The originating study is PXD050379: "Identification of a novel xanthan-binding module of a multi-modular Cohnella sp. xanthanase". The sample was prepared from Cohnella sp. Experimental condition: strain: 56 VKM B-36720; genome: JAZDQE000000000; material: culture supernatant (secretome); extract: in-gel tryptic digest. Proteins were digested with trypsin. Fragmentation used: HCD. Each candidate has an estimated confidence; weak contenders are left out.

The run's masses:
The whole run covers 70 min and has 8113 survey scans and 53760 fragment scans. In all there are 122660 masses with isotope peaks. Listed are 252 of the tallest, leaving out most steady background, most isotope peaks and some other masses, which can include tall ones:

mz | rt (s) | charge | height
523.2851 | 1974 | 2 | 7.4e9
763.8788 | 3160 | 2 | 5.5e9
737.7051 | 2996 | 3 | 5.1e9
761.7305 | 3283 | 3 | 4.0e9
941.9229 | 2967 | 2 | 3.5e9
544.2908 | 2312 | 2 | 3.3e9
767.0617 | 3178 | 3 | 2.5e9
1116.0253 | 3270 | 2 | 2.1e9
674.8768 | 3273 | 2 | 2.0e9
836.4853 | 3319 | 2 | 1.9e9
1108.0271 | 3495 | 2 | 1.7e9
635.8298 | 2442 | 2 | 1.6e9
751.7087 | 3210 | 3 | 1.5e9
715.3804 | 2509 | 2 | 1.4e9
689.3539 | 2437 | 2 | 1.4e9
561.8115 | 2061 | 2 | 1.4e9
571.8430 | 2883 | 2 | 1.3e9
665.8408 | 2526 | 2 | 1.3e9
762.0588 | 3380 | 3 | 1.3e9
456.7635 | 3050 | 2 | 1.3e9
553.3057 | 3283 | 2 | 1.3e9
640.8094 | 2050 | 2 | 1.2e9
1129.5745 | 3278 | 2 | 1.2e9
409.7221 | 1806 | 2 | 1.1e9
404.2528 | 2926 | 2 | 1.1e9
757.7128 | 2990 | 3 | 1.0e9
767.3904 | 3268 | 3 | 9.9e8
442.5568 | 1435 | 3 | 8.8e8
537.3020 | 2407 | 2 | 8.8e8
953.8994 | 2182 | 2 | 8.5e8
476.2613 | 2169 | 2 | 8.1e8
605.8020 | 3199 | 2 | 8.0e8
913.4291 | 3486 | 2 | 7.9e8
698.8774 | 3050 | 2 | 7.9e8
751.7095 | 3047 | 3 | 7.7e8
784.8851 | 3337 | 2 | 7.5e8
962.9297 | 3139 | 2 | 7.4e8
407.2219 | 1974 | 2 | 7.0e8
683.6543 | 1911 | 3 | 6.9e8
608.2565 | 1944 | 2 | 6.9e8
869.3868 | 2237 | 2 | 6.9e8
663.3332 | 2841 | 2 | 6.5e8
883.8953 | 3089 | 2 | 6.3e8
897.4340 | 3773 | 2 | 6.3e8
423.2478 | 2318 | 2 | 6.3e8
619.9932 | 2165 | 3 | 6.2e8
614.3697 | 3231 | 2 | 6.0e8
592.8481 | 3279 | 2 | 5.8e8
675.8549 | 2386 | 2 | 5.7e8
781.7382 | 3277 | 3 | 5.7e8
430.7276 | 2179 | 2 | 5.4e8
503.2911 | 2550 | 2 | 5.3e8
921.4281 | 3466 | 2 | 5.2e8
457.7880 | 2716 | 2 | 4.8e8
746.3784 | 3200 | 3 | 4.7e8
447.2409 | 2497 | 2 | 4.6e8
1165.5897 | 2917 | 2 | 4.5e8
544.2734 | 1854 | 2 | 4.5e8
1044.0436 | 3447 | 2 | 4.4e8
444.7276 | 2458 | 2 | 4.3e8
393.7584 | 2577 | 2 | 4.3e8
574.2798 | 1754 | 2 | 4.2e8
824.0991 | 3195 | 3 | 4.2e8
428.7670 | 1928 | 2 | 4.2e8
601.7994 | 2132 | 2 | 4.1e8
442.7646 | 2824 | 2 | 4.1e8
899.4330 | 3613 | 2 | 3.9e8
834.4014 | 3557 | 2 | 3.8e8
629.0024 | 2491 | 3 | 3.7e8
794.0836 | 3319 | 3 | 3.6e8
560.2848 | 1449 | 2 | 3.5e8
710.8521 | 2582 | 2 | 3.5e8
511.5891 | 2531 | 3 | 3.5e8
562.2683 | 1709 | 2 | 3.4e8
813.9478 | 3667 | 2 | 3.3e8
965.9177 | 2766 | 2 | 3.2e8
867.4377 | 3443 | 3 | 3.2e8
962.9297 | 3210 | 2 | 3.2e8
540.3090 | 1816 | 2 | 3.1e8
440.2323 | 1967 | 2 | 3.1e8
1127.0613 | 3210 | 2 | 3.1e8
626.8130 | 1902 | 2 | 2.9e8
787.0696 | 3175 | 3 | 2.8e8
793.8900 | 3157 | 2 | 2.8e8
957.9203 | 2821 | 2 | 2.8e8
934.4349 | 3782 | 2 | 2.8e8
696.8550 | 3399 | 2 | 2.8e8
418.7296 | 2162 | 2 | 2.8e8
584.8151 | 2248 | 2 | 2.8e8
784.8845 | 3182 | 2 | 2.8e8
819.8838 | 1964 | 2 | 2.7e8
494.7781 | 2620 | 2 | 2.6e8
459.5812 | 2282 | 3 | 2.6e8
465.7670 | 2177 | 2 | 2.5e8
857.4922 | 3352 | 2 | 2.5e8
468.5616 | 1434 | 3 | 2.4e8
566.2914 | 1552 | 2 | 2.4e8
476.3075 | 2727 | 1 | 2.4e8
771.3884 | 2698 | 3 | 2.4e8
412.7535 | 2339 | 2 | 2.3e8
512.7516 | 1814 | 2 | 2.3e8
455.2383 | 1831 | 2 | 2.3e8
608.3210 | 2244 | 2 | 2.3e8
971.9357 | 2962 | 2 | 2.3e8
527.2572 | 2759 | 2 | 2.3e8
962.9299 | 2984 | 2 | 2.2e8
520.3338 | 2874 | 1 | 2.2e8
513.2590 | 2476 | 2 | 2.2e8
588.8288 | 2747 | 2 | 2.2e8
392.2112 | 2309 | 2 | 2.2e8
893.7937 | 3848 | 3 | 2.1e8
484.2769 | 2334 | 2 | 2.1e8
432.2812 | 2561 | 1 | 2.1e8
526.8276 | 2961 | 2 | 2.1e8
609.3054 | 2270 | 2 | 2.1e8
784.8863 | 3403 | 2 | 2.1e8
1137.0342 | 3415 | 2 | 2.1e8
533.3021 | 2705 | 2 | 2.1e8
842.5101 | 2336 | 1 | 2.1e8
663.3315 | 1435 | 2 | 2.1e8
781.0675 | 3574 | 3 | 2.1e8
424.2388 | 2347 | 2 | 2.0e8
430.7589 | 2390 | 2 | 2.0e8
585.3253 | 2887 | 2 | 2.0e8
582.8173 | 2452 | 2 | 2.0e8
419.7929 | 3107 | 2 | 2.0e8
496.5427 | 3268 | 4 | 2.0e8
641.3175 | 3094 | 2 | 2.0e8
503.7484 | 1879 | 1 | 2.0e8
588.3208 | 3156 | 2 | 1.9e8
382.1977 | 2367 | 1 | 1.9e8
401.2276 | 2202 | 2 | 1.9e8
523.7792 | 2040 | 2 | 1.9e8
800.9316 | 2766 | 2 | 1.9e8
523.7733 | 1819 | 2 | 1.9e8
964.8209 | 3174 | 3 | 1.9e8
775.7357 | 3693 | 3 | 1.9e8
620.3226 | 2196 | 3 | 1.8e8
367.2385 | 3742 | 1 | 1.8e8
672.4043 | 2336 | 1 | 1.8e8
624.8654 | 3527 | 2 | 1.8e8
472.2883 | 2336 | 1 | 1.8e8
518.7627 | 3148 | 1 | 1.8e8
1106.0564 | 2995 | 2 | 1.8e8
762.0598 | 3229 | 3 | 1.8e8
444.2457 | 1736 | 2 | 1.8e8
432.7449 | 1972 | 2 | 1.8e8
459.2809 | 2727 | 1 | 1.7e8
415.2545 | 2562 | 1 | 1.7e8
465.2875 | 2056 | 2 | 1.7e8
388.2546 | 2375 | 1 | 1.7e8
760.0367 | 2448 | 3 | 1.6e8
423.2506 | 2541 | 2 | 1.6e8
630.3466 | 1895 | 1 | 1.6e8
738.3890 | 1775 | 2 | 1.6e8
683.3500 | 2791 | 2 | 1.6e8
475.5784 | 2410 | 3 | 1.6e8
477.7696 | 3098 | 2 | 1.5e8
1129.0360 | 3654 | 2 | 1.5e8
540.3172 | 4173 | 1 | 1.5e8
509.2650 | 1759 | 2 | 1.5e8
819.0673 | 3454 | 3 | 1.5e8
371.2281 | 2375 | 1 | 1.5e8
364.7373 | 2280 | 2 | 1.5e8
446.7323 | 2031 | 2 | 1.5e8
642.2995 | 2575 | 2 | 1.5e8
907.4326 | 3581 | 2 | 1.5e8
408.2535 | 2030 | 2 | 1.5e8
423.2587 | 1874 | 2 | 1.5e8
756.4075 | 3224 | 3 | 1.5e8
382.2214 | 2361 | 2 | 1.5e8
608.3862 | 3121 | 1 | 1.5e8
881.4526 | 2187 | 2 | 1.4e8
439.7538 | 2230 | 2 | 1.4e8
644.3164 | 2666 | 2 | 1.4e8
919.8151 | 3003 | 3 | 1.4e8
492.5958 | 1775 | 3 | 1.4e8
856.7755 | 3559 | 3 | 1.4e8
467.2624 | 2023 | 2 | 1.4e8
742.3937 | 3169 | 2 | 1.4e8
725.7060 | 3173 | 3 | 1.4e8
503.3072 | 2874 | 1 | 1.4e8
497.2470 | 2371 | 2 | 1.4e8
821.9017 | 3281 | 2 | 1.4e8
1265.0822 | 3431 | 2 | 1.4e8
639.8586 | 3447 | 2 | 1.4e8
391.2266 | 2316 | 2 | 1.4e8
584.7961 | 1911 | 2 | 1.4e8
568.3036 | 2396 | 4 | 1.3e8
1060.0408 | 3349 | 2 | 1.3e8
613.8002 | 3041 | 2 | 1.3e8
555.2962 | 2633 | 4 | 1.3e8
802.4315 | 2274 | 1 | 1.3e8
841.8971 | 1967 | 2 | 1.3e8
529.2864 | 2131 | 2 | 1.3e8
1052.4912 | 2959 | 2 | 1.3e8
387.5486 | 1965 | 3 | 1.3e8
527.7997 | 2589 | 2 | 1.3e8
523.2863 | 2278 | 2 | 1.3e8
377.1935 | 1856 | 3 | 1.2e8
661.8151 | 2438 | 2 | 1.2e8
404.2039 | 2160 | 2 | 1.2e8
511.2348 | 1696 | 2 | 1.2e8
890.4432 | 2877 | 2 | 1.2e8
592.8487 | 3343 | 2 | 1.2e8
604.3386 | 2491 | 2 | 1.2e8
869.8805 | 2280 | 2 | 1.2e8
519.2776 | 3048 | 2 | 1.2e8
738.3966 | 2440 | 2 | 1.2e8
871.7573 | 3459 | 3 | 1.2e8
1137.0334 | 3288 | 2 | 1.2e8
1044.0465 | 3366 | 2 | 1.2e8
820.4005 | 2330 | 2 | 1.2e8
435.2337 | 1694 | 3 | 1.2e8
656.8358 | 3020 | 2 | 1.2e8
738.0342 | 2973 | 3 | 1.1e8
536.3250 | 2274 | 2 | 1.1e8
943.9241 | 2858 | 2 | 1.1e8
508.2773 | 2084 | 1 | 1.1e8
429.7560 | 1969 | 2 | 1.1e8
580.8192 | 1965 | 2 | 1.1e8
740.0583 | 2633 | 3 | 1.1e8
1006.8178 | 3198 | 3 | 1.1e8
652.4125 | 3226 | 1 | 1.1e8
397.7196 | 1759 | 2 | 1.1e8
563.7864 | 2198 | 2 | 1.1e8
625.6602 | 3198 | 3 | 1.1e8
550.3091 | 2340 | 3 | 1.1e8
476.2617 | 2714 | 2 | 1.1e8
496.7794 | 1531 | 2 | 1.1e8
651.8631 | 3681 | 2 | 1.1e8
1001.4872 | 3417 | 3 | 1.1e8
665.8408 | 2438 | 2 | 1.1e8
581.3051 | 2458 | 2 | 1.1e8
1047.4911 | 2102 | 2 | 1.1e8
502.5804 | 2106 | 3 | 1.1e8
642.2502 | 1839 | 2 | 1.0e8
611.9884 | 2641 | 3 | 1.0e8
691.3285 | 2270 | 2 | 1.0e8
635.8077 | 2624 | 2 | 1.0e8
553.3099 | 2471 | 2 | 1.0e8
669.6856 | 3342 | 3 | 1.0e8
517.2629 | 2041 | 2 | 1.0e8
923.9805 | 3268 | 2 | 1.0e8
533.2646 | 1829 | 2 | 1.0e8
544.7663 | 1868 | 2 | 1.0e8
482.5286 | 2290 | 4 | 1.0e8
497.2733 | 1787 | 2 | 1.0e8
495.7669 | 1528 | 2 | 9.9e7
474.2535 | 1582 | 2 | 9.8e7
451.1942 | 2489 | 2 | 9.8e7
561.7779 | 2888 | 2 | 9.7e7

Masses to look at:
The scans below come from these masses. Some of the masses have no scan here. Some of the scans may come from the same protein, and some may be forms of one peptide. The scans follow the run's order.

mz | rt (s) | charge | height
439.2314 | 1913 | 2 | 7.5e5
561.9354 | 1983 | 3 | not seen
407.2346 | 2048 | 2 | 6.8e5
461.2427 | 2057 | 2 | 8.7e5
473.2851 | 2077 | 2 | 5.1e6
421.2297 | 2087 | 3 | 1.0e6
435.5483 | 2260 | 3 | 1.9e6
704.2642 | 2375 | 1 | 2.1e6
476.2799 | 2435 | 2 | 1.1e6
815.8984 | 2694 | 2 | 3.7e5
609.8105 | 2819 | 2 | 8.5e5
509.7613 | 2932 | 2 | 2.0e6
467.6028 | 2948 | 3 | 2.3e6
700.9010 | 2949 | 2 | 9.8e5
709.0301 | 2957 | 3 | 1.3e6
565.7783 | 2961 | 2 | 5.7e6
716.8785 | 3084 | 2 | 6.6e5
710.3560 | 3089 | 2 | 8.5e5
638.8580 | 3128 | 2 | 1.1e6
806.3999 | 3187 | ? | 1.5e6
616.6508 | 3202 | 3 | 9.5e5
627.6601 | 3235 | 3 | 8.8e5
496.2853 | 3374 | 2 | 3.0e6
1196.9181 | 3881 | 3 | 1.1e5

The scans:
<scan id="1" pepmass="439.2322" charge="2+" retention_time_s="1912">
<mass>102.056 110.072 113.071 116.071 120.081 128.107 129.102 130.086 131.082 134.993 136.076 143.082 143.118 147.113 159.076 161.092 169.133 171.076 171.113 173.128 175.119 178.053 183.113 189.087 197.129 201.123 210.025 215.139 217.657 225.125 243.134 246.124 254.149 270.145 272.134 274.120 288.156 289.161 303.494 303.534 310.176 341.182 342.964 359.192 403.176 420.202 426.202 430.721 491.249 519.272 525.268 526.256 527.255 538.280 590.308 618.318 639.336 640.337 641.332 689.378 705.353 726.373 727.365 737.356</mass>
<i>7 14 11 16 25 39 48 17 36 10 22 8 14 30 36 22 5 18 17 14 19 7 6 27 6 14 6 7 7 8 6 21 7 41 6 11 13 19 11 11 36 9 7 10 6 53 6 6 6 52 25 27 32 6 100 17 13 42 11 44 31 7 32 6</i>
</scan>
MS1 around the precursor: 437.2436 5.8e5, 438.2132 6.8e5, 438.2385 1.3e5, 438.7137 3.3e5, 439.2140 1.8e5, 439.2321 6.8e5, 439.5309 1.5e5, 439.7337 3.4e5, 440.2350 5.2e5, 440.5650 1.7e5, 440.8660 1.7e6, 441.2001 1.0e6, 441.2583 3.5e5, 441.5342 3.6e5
Fragment matches: a2 = 161.092, b2-H2O = 171.076, y1 = 175.119, b2 = 189.087, b3-H2O = 270.145, y3-NH3 = 272.134, b3 = 288.156, y3 = 289.161, b4-H2O = 341.182, b4 = 359.192, y4-NH3 = 403.176, y4 = 420.202, prec-NH3^2 = 430.721, y5 = 519.272, y6 = 590.308, y7 = 689.378
Ranking:
1. STVAVMGGR 99%

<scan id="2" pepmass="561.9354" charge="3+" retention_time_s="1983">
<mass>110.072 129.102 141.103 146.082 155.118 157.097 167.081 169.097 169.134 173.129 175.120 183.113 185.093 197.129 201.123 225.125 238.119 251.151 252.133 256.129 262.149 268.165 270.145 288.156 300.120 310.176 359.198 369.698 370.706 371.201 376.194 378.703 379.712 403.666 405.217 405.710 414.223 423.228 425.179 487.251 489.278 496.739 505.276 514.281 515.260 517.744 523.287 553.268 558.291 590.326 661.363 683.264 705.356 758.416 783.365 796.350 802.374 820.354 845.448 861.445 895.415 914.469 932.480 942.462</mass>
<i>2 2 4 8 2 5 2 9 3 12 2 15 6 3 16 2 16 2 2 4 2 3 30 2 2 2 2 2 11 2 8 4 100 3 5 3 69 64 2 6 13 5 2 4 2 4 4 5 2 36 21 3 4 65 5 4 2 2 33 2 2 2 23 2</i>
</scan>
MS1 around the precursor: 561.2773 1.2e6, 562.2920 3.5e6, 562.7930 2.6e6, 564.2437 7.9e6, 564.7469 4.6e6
Fragment matches: none made
Ranking: unknown

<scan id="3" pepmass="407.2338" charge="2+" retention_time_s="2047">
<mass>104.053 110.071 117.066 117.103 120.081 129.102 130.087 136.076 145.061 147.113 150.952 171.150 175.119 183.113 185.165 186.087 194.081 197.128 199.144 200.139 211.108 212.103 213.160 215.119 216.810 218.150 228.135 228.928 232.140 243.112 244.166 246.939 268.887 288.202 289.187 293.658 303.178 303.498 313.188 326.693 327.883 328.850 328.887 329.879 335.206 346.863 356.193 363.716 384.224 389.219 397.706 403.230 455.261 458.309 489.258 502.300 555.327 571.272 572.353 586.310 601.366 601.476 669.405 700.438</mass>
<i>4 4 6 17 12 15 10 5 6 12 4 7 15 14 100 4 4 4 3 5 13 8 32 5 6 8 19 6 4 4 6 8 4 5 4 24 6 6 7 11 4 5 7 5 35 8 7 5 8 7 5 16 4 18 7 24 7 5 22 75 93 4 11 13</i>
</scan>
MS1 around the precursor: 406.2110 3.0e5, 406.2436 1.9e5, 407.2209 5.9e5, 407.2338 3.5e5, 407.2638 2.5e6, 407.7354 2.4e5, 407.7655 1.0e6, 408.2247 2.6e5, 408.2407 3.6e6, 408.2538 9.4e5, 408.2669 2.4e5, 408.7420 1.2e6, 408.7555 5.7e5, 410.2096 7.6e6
Fragment matches: a2 = 117.066, b2 = 145.061, y1 = 175.119, y2 = 288.202, y6-NH3^2 = 326.693, y6^2 = 335.206, y7^2 = 363.716, y4 = 458.309, y5-NH3 = 555.327, y5 = 572.353, y6 = 669.405
Ranking:
1. SGPNGILR 99%

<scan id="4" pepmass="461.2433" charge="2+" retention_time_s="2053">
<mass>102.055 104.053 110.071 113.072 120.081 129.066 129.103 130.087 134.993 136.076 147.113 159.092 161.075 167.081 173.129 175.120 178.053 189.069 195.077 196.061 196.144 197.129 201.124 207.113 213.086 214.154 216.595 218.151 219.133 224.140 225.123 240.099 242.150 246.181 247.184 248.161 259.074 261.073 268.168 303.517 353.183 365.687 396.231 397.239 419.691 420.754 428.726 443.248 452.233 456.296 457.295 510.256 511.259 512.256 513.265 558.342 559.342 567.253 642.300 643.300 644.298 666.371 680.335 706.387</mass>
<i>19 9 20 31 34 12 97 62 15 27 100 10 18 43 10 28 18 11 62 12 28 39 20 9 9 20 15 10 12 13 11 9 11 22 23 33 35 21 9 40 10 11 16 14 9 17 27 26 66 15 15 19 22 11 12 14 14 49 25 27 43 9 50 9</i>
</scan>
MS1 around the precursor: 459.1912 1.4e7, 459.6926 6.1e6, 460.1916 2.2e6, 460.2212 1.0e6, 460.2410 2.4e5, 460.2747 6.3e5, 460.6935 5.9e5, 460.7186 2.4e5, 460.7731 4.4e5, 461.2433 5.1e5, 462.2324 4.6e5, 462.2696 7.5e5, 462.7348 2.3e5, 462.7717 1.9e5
Fragment matches: imm(Y) = 136.076, y1 = 175.120, a2 = 214.154, b2-H2O = 224.140, b2-NH3 = 225.123, b2 = 242.150, y3 = 452.233, y4 = 567.253, y5 = 680.335
Ranking:
1. QIIDYNR 70%
2. other 30%

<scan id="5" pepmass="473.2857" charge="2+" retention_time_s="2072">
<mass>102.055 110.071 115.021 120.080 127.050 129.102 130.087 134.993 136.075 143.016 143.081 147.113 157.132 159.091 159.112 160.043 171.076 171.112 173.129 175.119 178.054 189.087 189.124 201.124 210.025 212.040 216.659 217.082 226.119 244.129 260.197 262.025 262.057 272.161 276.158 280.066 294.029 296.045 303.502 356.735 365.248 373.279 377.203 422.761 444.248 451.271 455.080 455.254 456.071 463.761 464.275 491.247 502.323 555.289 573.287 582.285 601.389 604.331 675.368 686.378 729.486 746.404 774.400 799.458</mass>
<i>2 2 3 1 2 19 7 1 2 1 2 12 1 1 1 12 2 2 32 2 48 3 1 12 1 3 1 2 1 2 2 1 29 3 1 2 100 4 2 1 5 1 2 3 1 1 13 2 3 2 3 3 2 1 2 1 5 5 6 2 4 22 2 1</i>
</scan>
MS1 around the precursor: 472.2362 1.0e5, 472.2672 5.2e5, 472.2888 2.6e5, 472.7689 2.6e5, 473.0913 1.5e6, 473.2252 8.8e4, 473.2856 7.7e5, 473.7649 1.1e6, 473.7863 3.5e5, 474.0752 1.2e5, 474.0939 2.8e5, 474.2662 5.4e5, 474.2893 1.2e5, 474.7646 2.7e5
Fragment matches: imm(E) = 102.055, y1-H2O = 129.102, y1-NH3 = 130.087, y1 = 147.113, a2 = 189.087, b2 = 217.082, y2 = 260.197, y6-NH3^2 = 356.735, y6^2 = 365.248, y3 = 373.279, y7^2 = 422.761, b4 = 444.248, prec-H2O^2 = 464.275, y4 = 502.323, b5 = 573.287, y5 = 601.389, b6 = 686.378, y6 = 729.486, b7 = 799.458
Ranking:
1. TDKVELLK 90%
Likely co-fragmented peptide: SLAALNTEK [z=2] - b2 = 201.124, b3 = 272.161, y2 = 276.158, y3 = 377.203, y4 = 491.247, y5 = 604.331, y6 = 675.368, y7 = 746.404

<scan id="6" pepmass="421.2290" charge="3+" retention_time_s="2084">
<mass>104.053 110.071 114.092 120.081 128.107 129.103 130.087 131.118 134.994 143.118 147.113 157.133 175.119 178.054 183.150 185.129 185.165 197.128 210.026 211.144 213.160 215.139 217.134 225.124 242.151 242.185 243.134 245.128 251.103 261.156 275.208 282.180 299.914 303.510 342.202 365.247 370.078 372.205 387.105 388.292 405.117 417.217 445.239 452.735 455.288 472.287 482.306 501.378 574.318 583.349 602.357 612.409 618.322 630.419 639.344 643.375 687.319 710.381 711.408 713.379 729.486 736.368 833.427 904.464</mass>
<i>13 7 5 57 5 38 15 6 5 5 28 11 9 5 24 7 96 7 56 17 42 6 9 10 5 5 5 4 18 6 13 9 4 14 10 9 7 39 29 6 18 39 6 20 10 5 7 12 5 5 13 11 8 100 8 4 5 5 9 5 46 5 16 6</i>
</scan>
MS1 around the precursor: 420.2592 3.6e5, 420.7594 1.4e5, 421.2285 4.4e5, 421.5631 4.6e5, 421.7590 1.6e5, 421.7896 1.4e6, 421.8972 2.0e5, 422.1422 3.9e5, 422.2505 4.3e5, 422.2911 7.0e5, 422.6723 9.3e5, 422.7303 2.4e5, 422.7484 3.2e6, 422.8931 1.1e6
Fragment matches: imm(H) = 110.071, imm(F) = 120.081, y1-H2O = 129.103, y1-NH3 = 130.087, y1 = 147.113, a2 = 217.134, b2 = 245.128, y2 = 261.156, internal PIA = 282.180, y11^3 = 372.205, y8^2 = 417.217, y4 = 445.239, b9^2 = 452.735, y7 = 736.368, y8 = 833.427, b9 = 904.464
Ranking:
1. FPIAPGPHSPNK 99%

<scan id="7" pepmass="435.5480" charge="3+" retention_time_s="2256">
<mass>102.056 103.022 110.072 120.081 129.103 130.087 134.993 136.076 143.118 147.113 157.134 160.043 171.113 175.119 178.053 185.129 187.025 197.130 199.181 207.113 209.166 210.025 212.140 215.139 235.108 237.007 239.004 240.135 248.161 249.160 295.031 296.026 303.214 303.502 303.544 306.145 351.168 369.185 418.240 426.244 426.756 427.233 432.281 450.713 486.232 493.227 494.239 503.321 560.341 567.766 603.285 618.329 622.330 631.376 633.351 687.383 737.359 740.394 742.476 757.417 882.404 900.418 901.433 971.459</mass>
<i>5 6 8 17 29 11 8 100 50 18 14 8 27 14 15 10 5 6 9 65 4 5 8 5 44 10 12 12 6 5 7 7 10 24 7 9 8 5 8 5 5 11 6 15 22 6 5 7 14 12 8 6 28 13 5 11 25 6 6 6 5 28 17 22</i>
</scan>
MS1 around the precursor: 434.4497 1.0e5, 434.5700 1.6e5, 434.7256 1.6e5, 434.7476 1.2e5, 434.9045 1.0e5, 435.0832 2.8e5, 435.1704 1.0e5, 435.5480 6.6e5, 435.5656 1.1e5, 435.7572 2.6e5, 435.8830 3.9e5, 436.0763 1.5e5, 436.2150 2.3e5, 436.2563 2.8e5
Fragment matches: none made
Ranking: no confident match

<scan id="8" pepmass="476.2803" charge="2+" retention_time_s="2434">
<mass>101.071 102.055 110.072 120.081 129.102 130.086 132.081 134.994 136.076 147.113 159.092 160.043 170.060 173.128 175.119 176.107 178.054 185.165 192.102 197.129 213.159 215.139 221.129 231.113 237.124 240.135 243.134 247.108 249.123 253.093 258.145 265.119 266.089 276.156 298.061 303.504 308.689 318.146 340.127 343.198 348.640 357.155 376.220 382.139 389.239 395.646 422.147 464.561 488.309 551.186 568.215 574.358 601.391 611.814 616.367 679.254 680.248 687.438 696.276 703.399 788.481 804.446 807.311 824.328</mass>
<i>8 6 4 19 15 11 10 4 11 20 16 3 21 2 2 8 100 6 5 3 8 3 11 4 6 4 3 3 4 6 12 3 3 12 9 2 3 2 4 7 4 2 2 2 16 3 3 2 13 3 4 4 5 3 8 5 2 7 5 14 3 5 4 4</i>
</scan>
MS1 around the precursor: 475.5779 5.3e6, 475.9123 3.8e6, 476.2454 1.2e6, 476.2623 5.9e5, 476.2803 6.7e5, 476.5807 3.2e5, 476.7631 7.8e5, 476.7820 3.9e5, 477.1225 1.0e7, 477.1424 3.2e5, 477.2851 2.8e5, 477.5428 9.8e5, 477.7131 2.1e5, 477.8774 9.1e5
Fragment matches: y1-H2O = 129.102, y1-NH3 = 130.086, imm(Y) = 136.076, y1 = 147.113, a2 = 237.124, b2-H2O = 247.108, b2 = 265.119, y4 = 376.220, y6 = 574.358, y7 = 687.438, y8 = 788.481
Ranking:
1. YTLVVAASK 90%
Likely co-fragmented peptide: WDHEQQLVLEK [z=3] - y2 = 276.156, y3 = 389.239, y4 = 488.309, b4 = 568.215, y5 = 601.391, b5 = 696.276, b6 = 824.328

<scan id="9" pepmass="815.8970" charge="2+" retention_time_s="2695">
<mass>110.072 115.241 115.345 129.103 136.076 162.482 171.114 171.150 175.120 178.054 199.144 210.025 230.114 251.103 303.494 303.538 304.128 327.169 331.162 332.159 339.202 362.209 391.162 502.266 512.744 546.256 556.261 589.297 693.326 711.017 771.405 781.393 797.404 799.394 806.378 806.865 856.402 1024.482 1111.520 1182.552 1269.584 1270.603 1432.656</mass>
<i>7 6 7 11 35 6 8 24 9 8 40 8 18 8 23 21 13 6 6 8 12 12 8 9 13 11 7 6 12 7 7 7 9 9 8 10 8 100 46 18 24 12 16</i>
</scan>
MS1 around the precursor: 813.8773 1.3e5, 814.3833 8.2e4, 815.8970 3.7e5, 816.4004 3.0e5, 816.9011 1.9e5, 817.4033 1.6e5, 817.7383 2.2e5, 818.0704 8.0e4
Fragment matches: imm(Y) = 136.076, a2 = 171.150, y1 = 175.120, b2 = 199.144, internal YS = 251.103, internal PAY = 332.159, b3 = 362.209, b5-H2O = 502.266, y9^2 = 512.744, y5 = 546.256, y10^2 = 556.261, b6-H2O = 589.297, y6 = 693.326, y7 = 856.402, y9 = 1024.482, y10 = 1111.520, y11 = 1182.552, y12 = 1269.584, y13 = 1432.656
Ranking:
1. VVYSASPAYFGENAR 99%

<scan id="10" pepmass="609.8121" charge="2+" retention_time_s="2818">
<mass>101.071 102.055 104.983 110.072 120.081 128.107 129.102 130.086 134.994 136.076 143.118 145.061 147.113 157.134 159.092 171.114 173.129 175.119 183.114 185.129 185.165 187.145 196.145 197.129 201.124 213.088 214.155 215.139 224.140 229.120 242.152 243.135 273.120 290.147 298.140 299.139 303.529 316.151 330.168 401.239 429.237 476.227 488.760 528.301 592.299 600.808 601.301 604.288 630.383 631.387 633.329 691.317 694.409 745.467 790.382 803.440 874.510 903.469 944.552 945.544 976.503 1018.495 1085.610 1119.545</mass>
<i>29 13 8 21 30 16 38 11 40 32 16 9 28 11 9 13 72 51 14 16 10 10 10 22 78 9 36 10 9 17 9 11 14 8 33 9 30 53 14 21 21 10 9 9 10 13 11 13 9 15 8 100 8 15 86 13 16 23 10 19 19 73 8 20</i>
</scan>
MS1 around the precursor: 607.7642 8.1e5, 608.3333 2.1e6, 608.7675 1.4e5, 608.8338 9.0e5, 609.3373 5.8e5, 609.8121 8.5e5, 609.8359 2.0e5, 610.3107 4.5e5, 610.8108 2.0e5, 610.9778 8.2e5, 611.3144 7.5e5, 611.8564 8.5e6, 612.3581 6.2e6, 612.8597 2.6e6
Fragment matches: imm(Q) = 101.071, imm(W) = 159.092, a2 = 173.129, y1 = 175.119, b2-H2O = 183.114, b2 = 201.124, internal DI = 229.120, y2-NH3 = 273.120, y2 = 290.147, b3-H2O = 298.140, b3 = 316.151, internal TDI = 330.168, a4 = 401.239, b4 = 429.237, y3 = 476.227, b5 = 528.301, prec-H2O^2 = 600.808, prec-NH3^2 = 601.301, y4 = 604.288, y5 = 691.317, y6 = 790.382, y7 = 903.469, y8 = 1018.495, y9 = 1119.545
Ranking:
1. VTDIVSQWDR 99%

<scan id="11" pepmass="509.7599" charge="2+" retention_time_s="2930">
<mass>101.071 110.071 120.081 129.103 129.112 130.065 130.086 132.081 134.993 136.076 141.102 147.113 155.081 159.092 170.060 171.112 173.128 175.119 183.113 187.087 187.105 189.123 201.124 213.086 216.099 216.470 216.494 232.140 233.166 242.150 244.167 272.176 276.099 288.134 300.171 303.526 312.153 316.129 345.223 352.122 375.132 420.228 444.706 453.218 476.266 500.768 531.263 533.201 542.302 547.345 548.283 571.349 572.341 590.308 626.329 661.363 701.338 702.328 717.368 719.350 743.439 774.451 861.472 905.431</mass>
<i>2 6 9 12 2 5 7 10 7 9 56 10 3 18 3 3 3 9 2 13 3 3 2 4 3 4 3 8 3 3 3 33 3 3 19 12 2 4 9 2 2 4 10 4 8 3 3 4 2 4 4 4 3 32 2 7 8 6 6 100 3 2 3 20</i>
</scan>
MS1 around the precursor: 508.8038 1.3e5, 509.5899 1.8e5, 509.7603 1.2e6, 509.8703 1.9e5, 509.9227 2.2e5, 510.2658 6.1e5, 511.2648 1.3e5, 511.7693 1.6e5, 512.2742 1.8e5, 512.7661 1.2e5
Fragment matches: imm(R) = 129.112, imm(W) = 159.092, internal IG = 171.112, y1 = 175.119, y2 = 232.140, a2 = 272.176, internal WE-CO = 288.134, b2 = 300.171, internal WE = 316.129, y3 = 345.223, internal ENM = 375.132, y7-NH3^2 = 444.706, y7^2 = 453.218, y4 = 476.266, y5 = 590.308, y6-H2O = 701.338, y6-NH3 = 702.328, y6 = 719.350, y7 = 905.431
Ranking:
1. LWENMIGR 99%

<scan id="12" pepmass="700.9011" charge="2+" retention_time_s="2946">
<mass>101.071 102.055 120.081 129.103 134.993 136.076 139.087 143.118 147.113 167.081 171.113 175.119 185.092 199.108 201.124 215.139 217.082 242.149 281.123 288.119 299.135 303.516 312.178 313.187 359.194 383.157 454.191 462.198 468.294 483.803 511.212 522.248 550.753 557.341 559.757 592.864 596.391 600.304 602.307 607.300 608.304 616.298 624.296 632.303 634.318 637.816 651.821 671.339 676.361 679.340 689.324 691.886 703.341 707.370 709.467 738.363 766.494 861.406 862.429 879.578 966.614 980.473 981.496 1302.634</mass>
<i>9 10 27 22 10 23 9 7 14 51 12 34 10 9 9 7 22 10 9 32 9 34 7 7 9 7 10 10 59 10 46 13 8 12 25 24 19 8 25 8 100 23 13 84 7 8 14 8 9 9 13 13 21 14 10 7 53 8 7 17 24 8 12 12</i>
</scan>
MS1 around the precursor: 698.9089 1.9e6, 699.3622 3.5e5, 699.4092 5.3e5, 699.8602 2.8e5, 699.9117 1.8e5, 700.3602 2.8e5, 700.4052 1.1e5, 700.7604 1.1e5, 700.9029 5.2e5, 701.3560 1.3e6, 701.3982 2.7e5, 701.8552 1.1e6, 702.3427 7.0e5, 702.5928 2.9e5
Fragment matches: imm(F) = 120.081, y1 = 175.119, b2 = 217.082, b3 = 288.119, y4 = 468.294, y9^2 = 483.803, y10^2 = 557.341, y11^2 = 592.864, y5 = 596.391, prec-H2O^2 = 691.886, y6 = 709.467, y7 = 766.494, y8 = 879.578, y9 = 966.614
Ranking:
1. TDAFSLGLKPPVR 99%

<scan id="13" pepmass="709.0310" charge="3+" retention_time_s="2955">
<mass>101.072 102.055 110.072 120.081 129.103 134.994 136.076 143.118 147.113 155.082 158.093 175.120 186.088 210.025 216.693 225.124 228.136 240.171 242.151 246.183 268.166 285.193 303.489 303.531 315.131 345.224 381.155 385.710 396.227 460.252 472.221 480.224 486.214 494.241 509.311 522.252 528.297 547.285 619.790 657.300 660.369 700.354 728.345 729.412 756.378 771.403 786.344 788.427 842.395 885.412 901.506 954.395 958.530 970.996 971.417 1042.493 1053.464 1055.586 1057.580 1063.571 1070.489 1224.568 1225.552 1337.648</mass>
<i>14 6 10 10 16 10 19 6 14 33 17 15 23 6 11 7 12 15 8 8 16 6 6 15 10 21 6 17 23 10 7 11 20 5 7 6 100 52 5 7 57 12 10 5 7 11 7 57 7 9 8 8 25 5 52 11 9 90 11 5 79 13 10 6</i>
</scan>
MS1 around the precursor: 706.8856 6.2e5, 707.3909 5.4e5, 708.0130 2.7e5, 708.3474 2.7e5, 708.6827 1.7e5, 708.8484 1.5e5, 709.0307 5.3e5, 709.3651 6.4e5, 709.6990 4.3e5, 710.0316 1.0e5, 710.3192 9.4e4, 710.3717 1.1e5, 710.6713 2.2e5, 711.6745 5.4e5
Fragment matches: imm(Q) = 101.072, imm(E) = 102.055, imm(H) = 110.072, imm(Y) = 136.076, internal PG = 155.082, a2 = 158.093, y1 = 175.120, b2 = 186.088, internal IQ = 242.151, internal PGI = 268.166, b3 = 315.131, y3 = 345.224, internal HNE = 381.155, y7-H2O^2 = 385.710, internal PGIQ = 396.227, y4 = 460.252, internal HNEV = 480.224, b8^2 = 486.214, internal PGIQL = 509.311, y10^2 = 528.297, y5 = 547.285, y6 = 660.369, b6 = 728.345, y7-NH3 = 771.403, y7 = 788.427, y8 = 901.506, b8-NH3 = 954.395, y9 = 958.530, b8 = 971.417, a9 = 1042.493, b9-NH3 = 1053.464, y10 = 1055.586, b9 = 1070.489, b11 = 1224.568, b12 = 1337.648
Ranking:
1. NAEYLHNEVPGIQLSDAVR 99%

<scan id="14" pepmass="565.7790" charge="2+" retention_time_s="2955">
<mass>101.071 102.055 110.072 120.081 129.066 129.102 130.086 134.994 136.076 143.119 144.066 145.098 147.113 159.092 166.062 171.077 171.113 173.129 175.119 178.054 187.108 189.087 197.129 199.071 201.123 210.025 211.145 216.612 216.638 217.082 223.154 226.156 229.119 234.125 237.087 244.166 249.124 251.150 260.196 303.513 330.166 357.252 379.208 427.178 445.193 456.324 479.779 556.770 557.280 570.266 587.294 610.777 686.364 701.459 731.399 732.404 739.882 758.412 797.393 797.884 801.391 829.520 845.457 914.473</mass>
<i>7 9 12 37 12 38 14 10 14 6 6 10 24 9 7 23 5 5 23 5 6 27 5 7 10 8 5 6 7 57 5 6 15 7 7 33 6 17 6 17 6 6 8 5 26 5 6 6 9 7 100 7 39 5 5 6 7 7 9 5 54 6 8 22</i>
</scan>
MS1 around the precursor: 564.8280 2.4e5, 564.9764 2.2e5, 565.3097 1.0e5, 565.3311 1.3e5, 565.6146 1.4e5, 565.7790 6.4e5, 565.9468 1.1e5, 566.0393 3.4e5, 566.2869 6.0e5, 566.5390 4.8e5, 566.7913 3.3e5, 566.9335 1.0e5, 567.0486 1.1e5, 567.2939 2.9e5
Fragment matches: imm(E) = 102.055, imm(W) = 159.092, y1 = 175.119, a2 = 189.087, internal VP = 197.129, b2-H2O = 199.071, internal DI-CO = 201.123, b2 = 217.082, internal DI = 229.119, b3 = 330.166, b4-H2O = 427.178, b4 = 445.193, prec-H2O^2 = 556.770, y4-NH3 = 570.266, y4 = 587.294, y5 = 686.364, y6 = 801.391, y7 = 914.473
Ranking:
1. TDIDVPWER 99%

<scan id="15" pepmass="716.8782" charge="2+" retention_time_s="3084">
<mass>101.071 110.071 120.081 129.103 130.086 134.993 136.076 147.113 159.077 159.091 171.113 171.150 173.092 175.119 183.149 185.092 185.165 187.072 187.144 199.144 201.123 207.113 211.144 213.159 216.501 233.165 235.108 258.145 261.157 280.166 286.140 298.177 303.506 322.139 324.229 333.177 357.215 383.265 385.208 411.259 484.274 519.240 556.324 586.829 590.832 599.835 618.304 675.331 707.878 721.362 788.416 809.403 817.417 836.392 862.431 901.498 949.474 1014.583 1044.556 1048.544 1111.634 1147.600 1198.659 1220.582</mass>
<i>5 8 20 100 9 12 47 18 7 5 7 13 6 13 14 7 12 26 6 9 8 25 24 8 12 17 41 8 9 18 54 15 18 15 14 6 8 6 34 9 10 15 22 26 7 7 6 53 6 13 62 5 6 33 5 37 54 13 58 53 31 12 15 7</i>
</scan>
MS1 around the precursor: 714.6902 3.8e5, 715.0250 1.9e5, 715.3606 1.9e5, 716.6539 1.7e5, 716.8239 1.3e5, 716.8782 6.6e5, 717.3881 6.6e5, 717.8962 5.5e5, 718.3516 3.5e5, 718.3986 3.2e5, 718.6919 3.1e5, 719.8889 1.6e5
Fragment matches: imm(F) = 120.081, a2 = 159.077, y1 = 175.119, b2 = 187.072, a3 = 258.145, b3 = 286.140, a4 = 357.215, b4 = 385.208, b5 = 484.274, y6 = 721.362, y7 = 836.392, y8 = 949.474, y9 = 1048.544, y10 = 1147.600
Ranking:
1. GEVVVIDENFGVR 99%

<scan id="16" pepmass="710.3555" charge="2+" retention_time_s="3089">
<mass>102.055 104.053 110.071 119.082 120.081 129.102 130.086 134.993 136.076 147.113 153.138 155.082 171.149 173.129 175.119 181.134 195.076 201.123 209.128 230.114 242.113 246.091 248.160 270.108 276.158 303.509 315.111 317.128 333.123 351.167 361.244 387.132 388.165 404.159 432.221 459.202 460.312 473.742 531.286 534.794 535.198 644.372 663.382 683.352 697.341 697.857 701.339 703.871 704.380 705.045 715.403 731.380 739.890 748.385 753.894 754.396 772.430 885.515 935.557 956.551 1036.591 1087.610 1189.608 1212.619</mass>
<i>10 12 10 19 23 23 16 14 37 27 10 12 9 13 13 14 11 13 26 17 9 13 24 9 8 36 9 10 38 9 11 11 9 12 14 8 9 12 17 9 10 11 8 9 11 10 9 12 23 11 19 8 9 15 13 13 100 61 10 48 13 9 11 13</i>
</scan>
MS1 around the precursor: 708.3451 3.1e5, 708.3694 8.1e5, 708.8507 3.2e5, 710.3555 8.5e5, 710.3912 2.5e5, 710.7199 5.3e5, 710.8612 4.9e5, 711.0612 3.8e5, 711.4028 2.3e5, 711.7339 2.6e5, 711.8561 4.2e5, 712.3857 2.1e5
Fragment matches: imm(E) = 102.055, imm(M) = 104.053, y1 = 175.119, b3-H2O = 315.111, internal NMA = 317.128, b3 = 333.123, internal SNMA = 404.159, y3 = 432.221, y4 = 531.286, b5 = 535.198, y5 = 644.372, y6 = 715.403, y7 = 772.430, y8 = 885.515, y9 = 956.551, y10 = 1087.610
Ranking:
1. MSNMALGALVQER 90%

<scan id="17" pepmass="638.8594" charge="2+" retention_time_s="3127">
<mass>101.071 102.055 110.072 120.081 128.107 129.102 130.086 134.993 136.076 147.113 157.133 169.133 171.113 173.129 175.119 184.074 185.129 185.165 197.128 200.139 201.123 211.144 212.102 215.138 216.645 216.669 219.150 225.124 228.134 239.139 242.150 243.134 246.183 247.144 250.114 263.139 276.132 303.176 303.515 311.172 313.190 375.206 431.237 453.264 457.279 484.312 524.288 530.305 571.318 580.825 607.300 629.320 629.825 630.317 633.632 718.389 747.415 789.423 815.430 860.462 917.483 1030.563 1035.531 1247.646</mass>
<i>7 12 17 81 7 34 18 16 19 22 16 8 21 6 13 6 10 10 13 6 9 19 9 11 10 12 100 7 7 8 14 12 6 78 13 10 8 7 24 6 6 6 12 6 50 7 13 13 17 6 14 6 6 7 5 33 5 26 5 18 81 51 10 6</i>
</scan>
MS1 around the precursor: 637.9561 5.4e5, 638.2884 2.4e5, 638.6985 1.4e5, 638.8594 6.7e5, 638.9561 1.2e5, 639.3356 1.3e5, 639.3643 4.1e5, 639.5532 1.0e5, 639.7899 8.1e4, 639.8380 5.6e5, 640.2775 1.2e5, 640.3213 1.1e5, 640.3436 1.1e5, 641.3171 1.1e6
Fragment matches: imm(F) = 120.081, y1-H2O = 129.102, y1-NH3 = 130.086, y1 = 147.113, internal IG = 171.113, internal NP = 212.102, a2 = 219.150, internal IGA = 242.150, y2 = 246.183, b2 = 247.144, internal PNV = 311.172, y4 = 457.279, y5 = 571.318, y6 = 718.389, y7 = 789.423, y8 = 860.462, b9 = 917.483, y10 = 1030.563
Ranking:
1. FVIGAAFNPNVK 99%

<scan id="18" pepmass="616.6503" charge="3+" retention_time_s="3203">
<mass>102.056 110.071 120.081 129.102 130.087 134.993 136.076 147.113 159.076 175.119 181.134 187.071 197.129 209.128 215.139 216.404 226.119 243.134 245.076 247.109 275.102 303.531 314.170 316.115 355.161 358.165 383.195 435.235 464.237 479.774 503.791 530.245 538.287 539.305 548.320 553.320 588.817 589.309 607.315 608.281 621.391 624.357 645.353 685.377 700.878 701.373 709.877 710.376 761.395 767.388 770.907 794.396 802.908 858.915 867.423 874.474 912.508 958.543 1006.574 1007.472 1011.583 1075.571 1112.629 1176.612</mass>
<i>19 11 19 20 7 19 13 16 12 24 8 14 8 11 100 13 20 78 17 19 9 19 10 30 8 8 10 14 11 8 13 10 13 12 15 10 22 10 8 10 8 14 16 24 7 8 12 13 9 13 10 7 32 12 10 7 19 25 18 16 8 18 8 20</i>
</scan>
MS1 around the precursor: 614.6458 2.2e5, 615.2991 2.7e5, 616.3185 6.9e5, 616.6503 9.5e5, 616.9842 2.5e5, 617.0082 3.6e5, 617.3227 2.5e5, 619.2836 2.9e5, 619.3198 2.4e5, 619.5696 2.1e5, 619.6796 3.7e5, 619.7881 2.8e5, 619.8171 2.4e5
Fragment matches: imm(E) = 102.056, imm(H) = 110.071, imm(Y) = 136.076, internal AD-CO = 159.076, y1 = 175.119, internal AD = 187.071, a2 = 215.139, b2 = 243.134, internal DE = 245.076, b3 = 314.170, internal EAD = 316.115, y3 = 435.235, y8^2 = 538.287, y4 = 548.320, y9^2 = 588.817, y10^2 = 645.353, y5 = 685.377, y11-H2O^2 = 700.878, y11-NH3^2 = 701.373, y11^2 = 709.877, y11^2 isotope = 710.376, y12^2 = 767.388, y13-CH4SO^2 = 770.907, y13-NH3^2 = 794.396, y13^2 = 802.908, y14-NH3^2 = 858.915, y14^2 = 867.423, y7 = 912.508, y8 = 1075.571, y9 = 1176.612
Ranking:
1. IEADELTYNLHIM(ox)IR via the M+1 peak 99%

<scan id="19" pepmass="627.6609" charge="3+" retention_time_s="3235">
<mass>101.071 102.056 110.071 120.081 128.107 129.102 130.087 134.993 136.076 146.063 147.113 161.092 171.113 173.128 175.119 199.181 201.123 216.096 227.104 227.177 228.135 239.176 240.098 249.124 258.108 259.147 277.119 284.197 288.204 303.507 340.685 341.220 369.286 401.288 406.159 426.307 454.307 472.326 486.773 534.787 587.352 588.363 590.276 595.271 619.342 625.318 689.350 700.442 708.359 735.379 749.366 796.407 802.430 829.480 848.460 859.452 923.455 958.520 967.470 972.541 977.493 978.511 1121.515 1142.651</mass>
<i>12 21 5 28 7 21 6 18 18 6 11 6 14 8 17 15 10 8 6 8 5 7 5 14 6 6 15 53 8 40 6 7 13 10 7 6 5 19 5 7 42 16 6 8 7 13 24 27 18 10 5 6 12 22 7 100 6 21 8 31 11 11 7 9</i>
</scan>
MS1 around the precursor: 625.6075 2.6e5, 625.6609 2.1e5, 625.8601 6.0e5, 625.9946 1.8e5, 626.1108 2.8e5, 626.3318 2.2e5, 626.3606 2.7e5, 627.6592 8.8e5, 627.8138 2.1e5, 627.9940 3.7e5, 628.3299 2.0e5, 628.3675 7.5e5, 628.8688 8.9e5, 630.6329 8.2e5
Fragment matches: imm(Q) = 101.071, imm(E) = 102.056, imm(Y) = 136.076, a2 = 161.092, y1 = 175.119, y2 = 288.204, y3 = 401.288, y4 = 472.326, y9-H2O^2 = 534.787, y5 = 587.352, b5 = 595.271, y6 = 700.442, b6 = 708.359, y7 = 829.480, b8 = 923.455, y8 = 958.520
Ranking:
1. TSKDYLSQEEIDALLR 99%

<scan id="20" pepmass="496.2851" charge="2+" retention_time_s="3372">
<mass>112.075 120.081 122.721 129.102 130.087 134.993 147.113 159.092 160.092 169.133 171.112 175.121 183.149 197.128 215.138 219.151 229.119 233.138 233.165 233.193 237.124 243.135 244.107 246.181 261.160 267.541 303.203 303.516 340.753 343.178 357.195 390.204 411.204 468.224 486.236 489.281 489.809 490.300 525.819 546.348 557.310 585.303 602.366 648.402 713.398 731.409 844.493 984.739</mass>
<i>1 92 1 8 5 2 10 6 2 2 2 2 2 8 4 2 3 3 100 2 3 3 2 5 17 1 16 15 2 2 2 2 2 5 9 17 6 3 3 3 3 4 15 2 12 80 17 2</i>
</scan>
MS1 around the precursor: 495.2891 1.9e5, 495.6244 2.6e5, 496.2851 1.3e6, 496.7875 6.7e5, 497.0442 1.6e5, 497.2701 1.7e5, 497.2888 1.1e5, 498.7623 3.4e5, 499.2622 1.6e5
Fragment matches: imm(F) = 120.081, y1-H2O = 129.102, y1-NH3 = 130.087, y1 = 147.113, imm(W) = 159.092, internal IE-CO = 215.138, a2 = 233.165, internal IE = 243.135, internal WG = 244.107, y2 = 246.181, b2 = 261.160, y3 = 303.203, internal WGV = 343.178, internal LWG = 357.195, b3 = 390.204, internal ELWG = 486.236, y4 = 489.281, y5 = 602.366, y6-H2O = 713.398, y6 = 731.409, y7 = 844.493
Ranking:
1. FIELWGVK 99%

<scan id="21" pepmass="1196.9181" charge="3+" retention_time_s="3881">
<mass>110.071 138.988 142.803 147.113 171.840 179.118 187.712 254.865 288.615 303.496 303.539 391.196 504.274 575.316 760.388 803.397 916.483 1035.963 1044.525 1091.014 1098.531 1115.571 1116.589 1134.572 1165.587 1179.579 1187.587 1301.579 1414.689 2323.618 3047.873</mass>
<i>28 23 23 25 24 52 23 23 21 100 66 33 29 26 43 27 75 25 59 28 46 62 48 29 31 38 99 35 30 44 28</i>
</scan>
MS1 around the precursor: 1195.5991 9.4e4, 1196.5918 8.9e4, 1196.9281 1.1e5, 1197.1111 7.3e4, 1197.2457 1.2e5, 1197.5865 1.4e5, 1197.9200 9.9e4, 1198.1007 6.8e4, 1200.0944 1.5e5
Fragment matches: y3 = 391.196, y4 = 504.274, y5 = 575.316, y7 = 760.388, y9 = 916.483, y10 = 1044.525, y11 = 1115.571, b12 = 1301.579, b13 = 1414.689
Ranking:
1. AKYGFDSTTC(cam)AVLTSLNEQSADIAQGVNAAIESR via the M+1 peak 85%
2. other 15%

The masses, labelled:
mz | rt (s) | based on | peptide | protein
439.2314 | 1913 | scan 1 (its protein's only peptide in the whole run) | STVAVMGGR | YdeI/OmpD-associated family protein (A0ABT6TR03) (rests on one peptide)
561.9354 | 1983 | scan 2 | not assigned | -
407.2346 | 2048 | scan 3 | SGPNGILR | Bifunctional homocysteine S-methyltransferase/methylenetetrahydrofolate reductase (A0ABT6TKT3)
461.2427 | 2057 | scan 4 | QIIDYNR (uncertain) | Metal-dependent carboxypeptidase (A0ABT6TFI9), if the peptide is right
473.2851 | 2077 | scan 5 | TDKVELLK | metK
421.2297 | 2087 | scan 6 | FPIAPGPHSPNK | ThuA domain-containing protein (A0ABT6TKC2)
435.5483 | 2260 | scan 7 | not assigned | -
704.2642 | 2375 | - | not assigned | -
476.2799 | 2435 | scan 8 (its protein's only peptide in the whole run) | YTLVVAASK | rpoZ (rests on one peptide)
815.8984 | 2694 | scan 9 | VVYSASPAYFGENAR | Bifunctional homocysteine S-methyltransferase/methylenetetrahydrofolate reductase (A0ABT6TKT3)
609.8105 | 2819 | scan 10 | VTDIVSQWDR | fliY
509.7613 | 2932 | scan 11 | LWENMIGR | Metal-dependent carboxypeptidase (A0ABT6TFI9)
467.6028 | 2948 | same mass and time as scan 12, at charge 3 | TDAFSLGLKPPVR | a variant or close relative of Phosphate propanoyltransferase (A0A3D9KJL8)
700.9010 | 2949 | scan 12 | TDAFSLGLKPPVR | a variant or close relative of Phosphate propanoyltransferase (A0A3D9KJL8)
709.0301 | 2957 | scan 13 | NAEYLHNEVPGIQLSDAVR | Bifunctional homocysteine S-methyltransferase/methylenetetrahydrofolate reductase (A0ABT6TKT3)
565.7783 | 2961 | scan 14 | TDIDVPWER | metK
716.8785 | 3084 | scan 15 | GEVVVIDENFGVR | fliY
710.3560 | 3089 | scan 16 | MSNMALGALVQER | Bifunctional homocysteine S-methyltransferase/methylenetetrahydrofolate reductase (A0ABT6TKT3)
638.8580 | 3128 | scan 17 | FVIGAAFNPNVK | Bifunctional homocysteine S-methyltransferase/methylenetetrahydrofolate reductase (A0ABT6TKT3)
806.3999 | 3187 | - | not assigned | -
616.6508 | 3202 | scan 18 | IEADELTYNLHIM(ox)IR via the M+1 peak | Metal-dependent carboxypeptidase (A0ABT6TFI9)
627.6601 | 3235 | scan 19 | TSKDYLSQEEIDALLR | fliY
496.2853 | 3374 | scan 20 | FIELWGVK | a variant or close relative of Metal-dependent carboxypeptidase (A0ABT6TFI9)
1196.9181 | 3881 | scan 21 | AKYGFDSTTC(cam)AVLTSLNEQSADIAQGVNAAIESR via the M+1 peak | metK

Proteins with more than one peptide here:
- Scans 3, 9, 13, 16 and 17: 5 peptides of Bifunctional homocysteine S-methyltransferase/methylenetetrahydrofolate reductase (KB449_15690, A0ABT6TKT3, Cohnella hashimotonis). These scans cover residues 207-214, 243-257, 378-390, 475-486 and 543-561 of its 637 residues.
- Scans 5, 14 and 21: 3 peptides of S-adenosylmethionine synthase (metK, A0ABT6TUT0, Cohnella hashimotonis). These scans cover residues 86-119 and 380-396 of its 401 residues.
- Scans 10, 15 and 19: 3 peptides of Flagellar motor switch phosphatase FliY (fliY, A0ABT6THB7, Cohnella hashimotonis). These scans cover residues 2-17 and 399-421 of its 426 residues.
- Scans 11, 18 and 20: 3 peptides of Metal-dependent carboxypeptidase (KB449_11495, A0ABT6TFI9, Cohnella hashimotonis) or of its close relatives. Scan 4 may belong here too.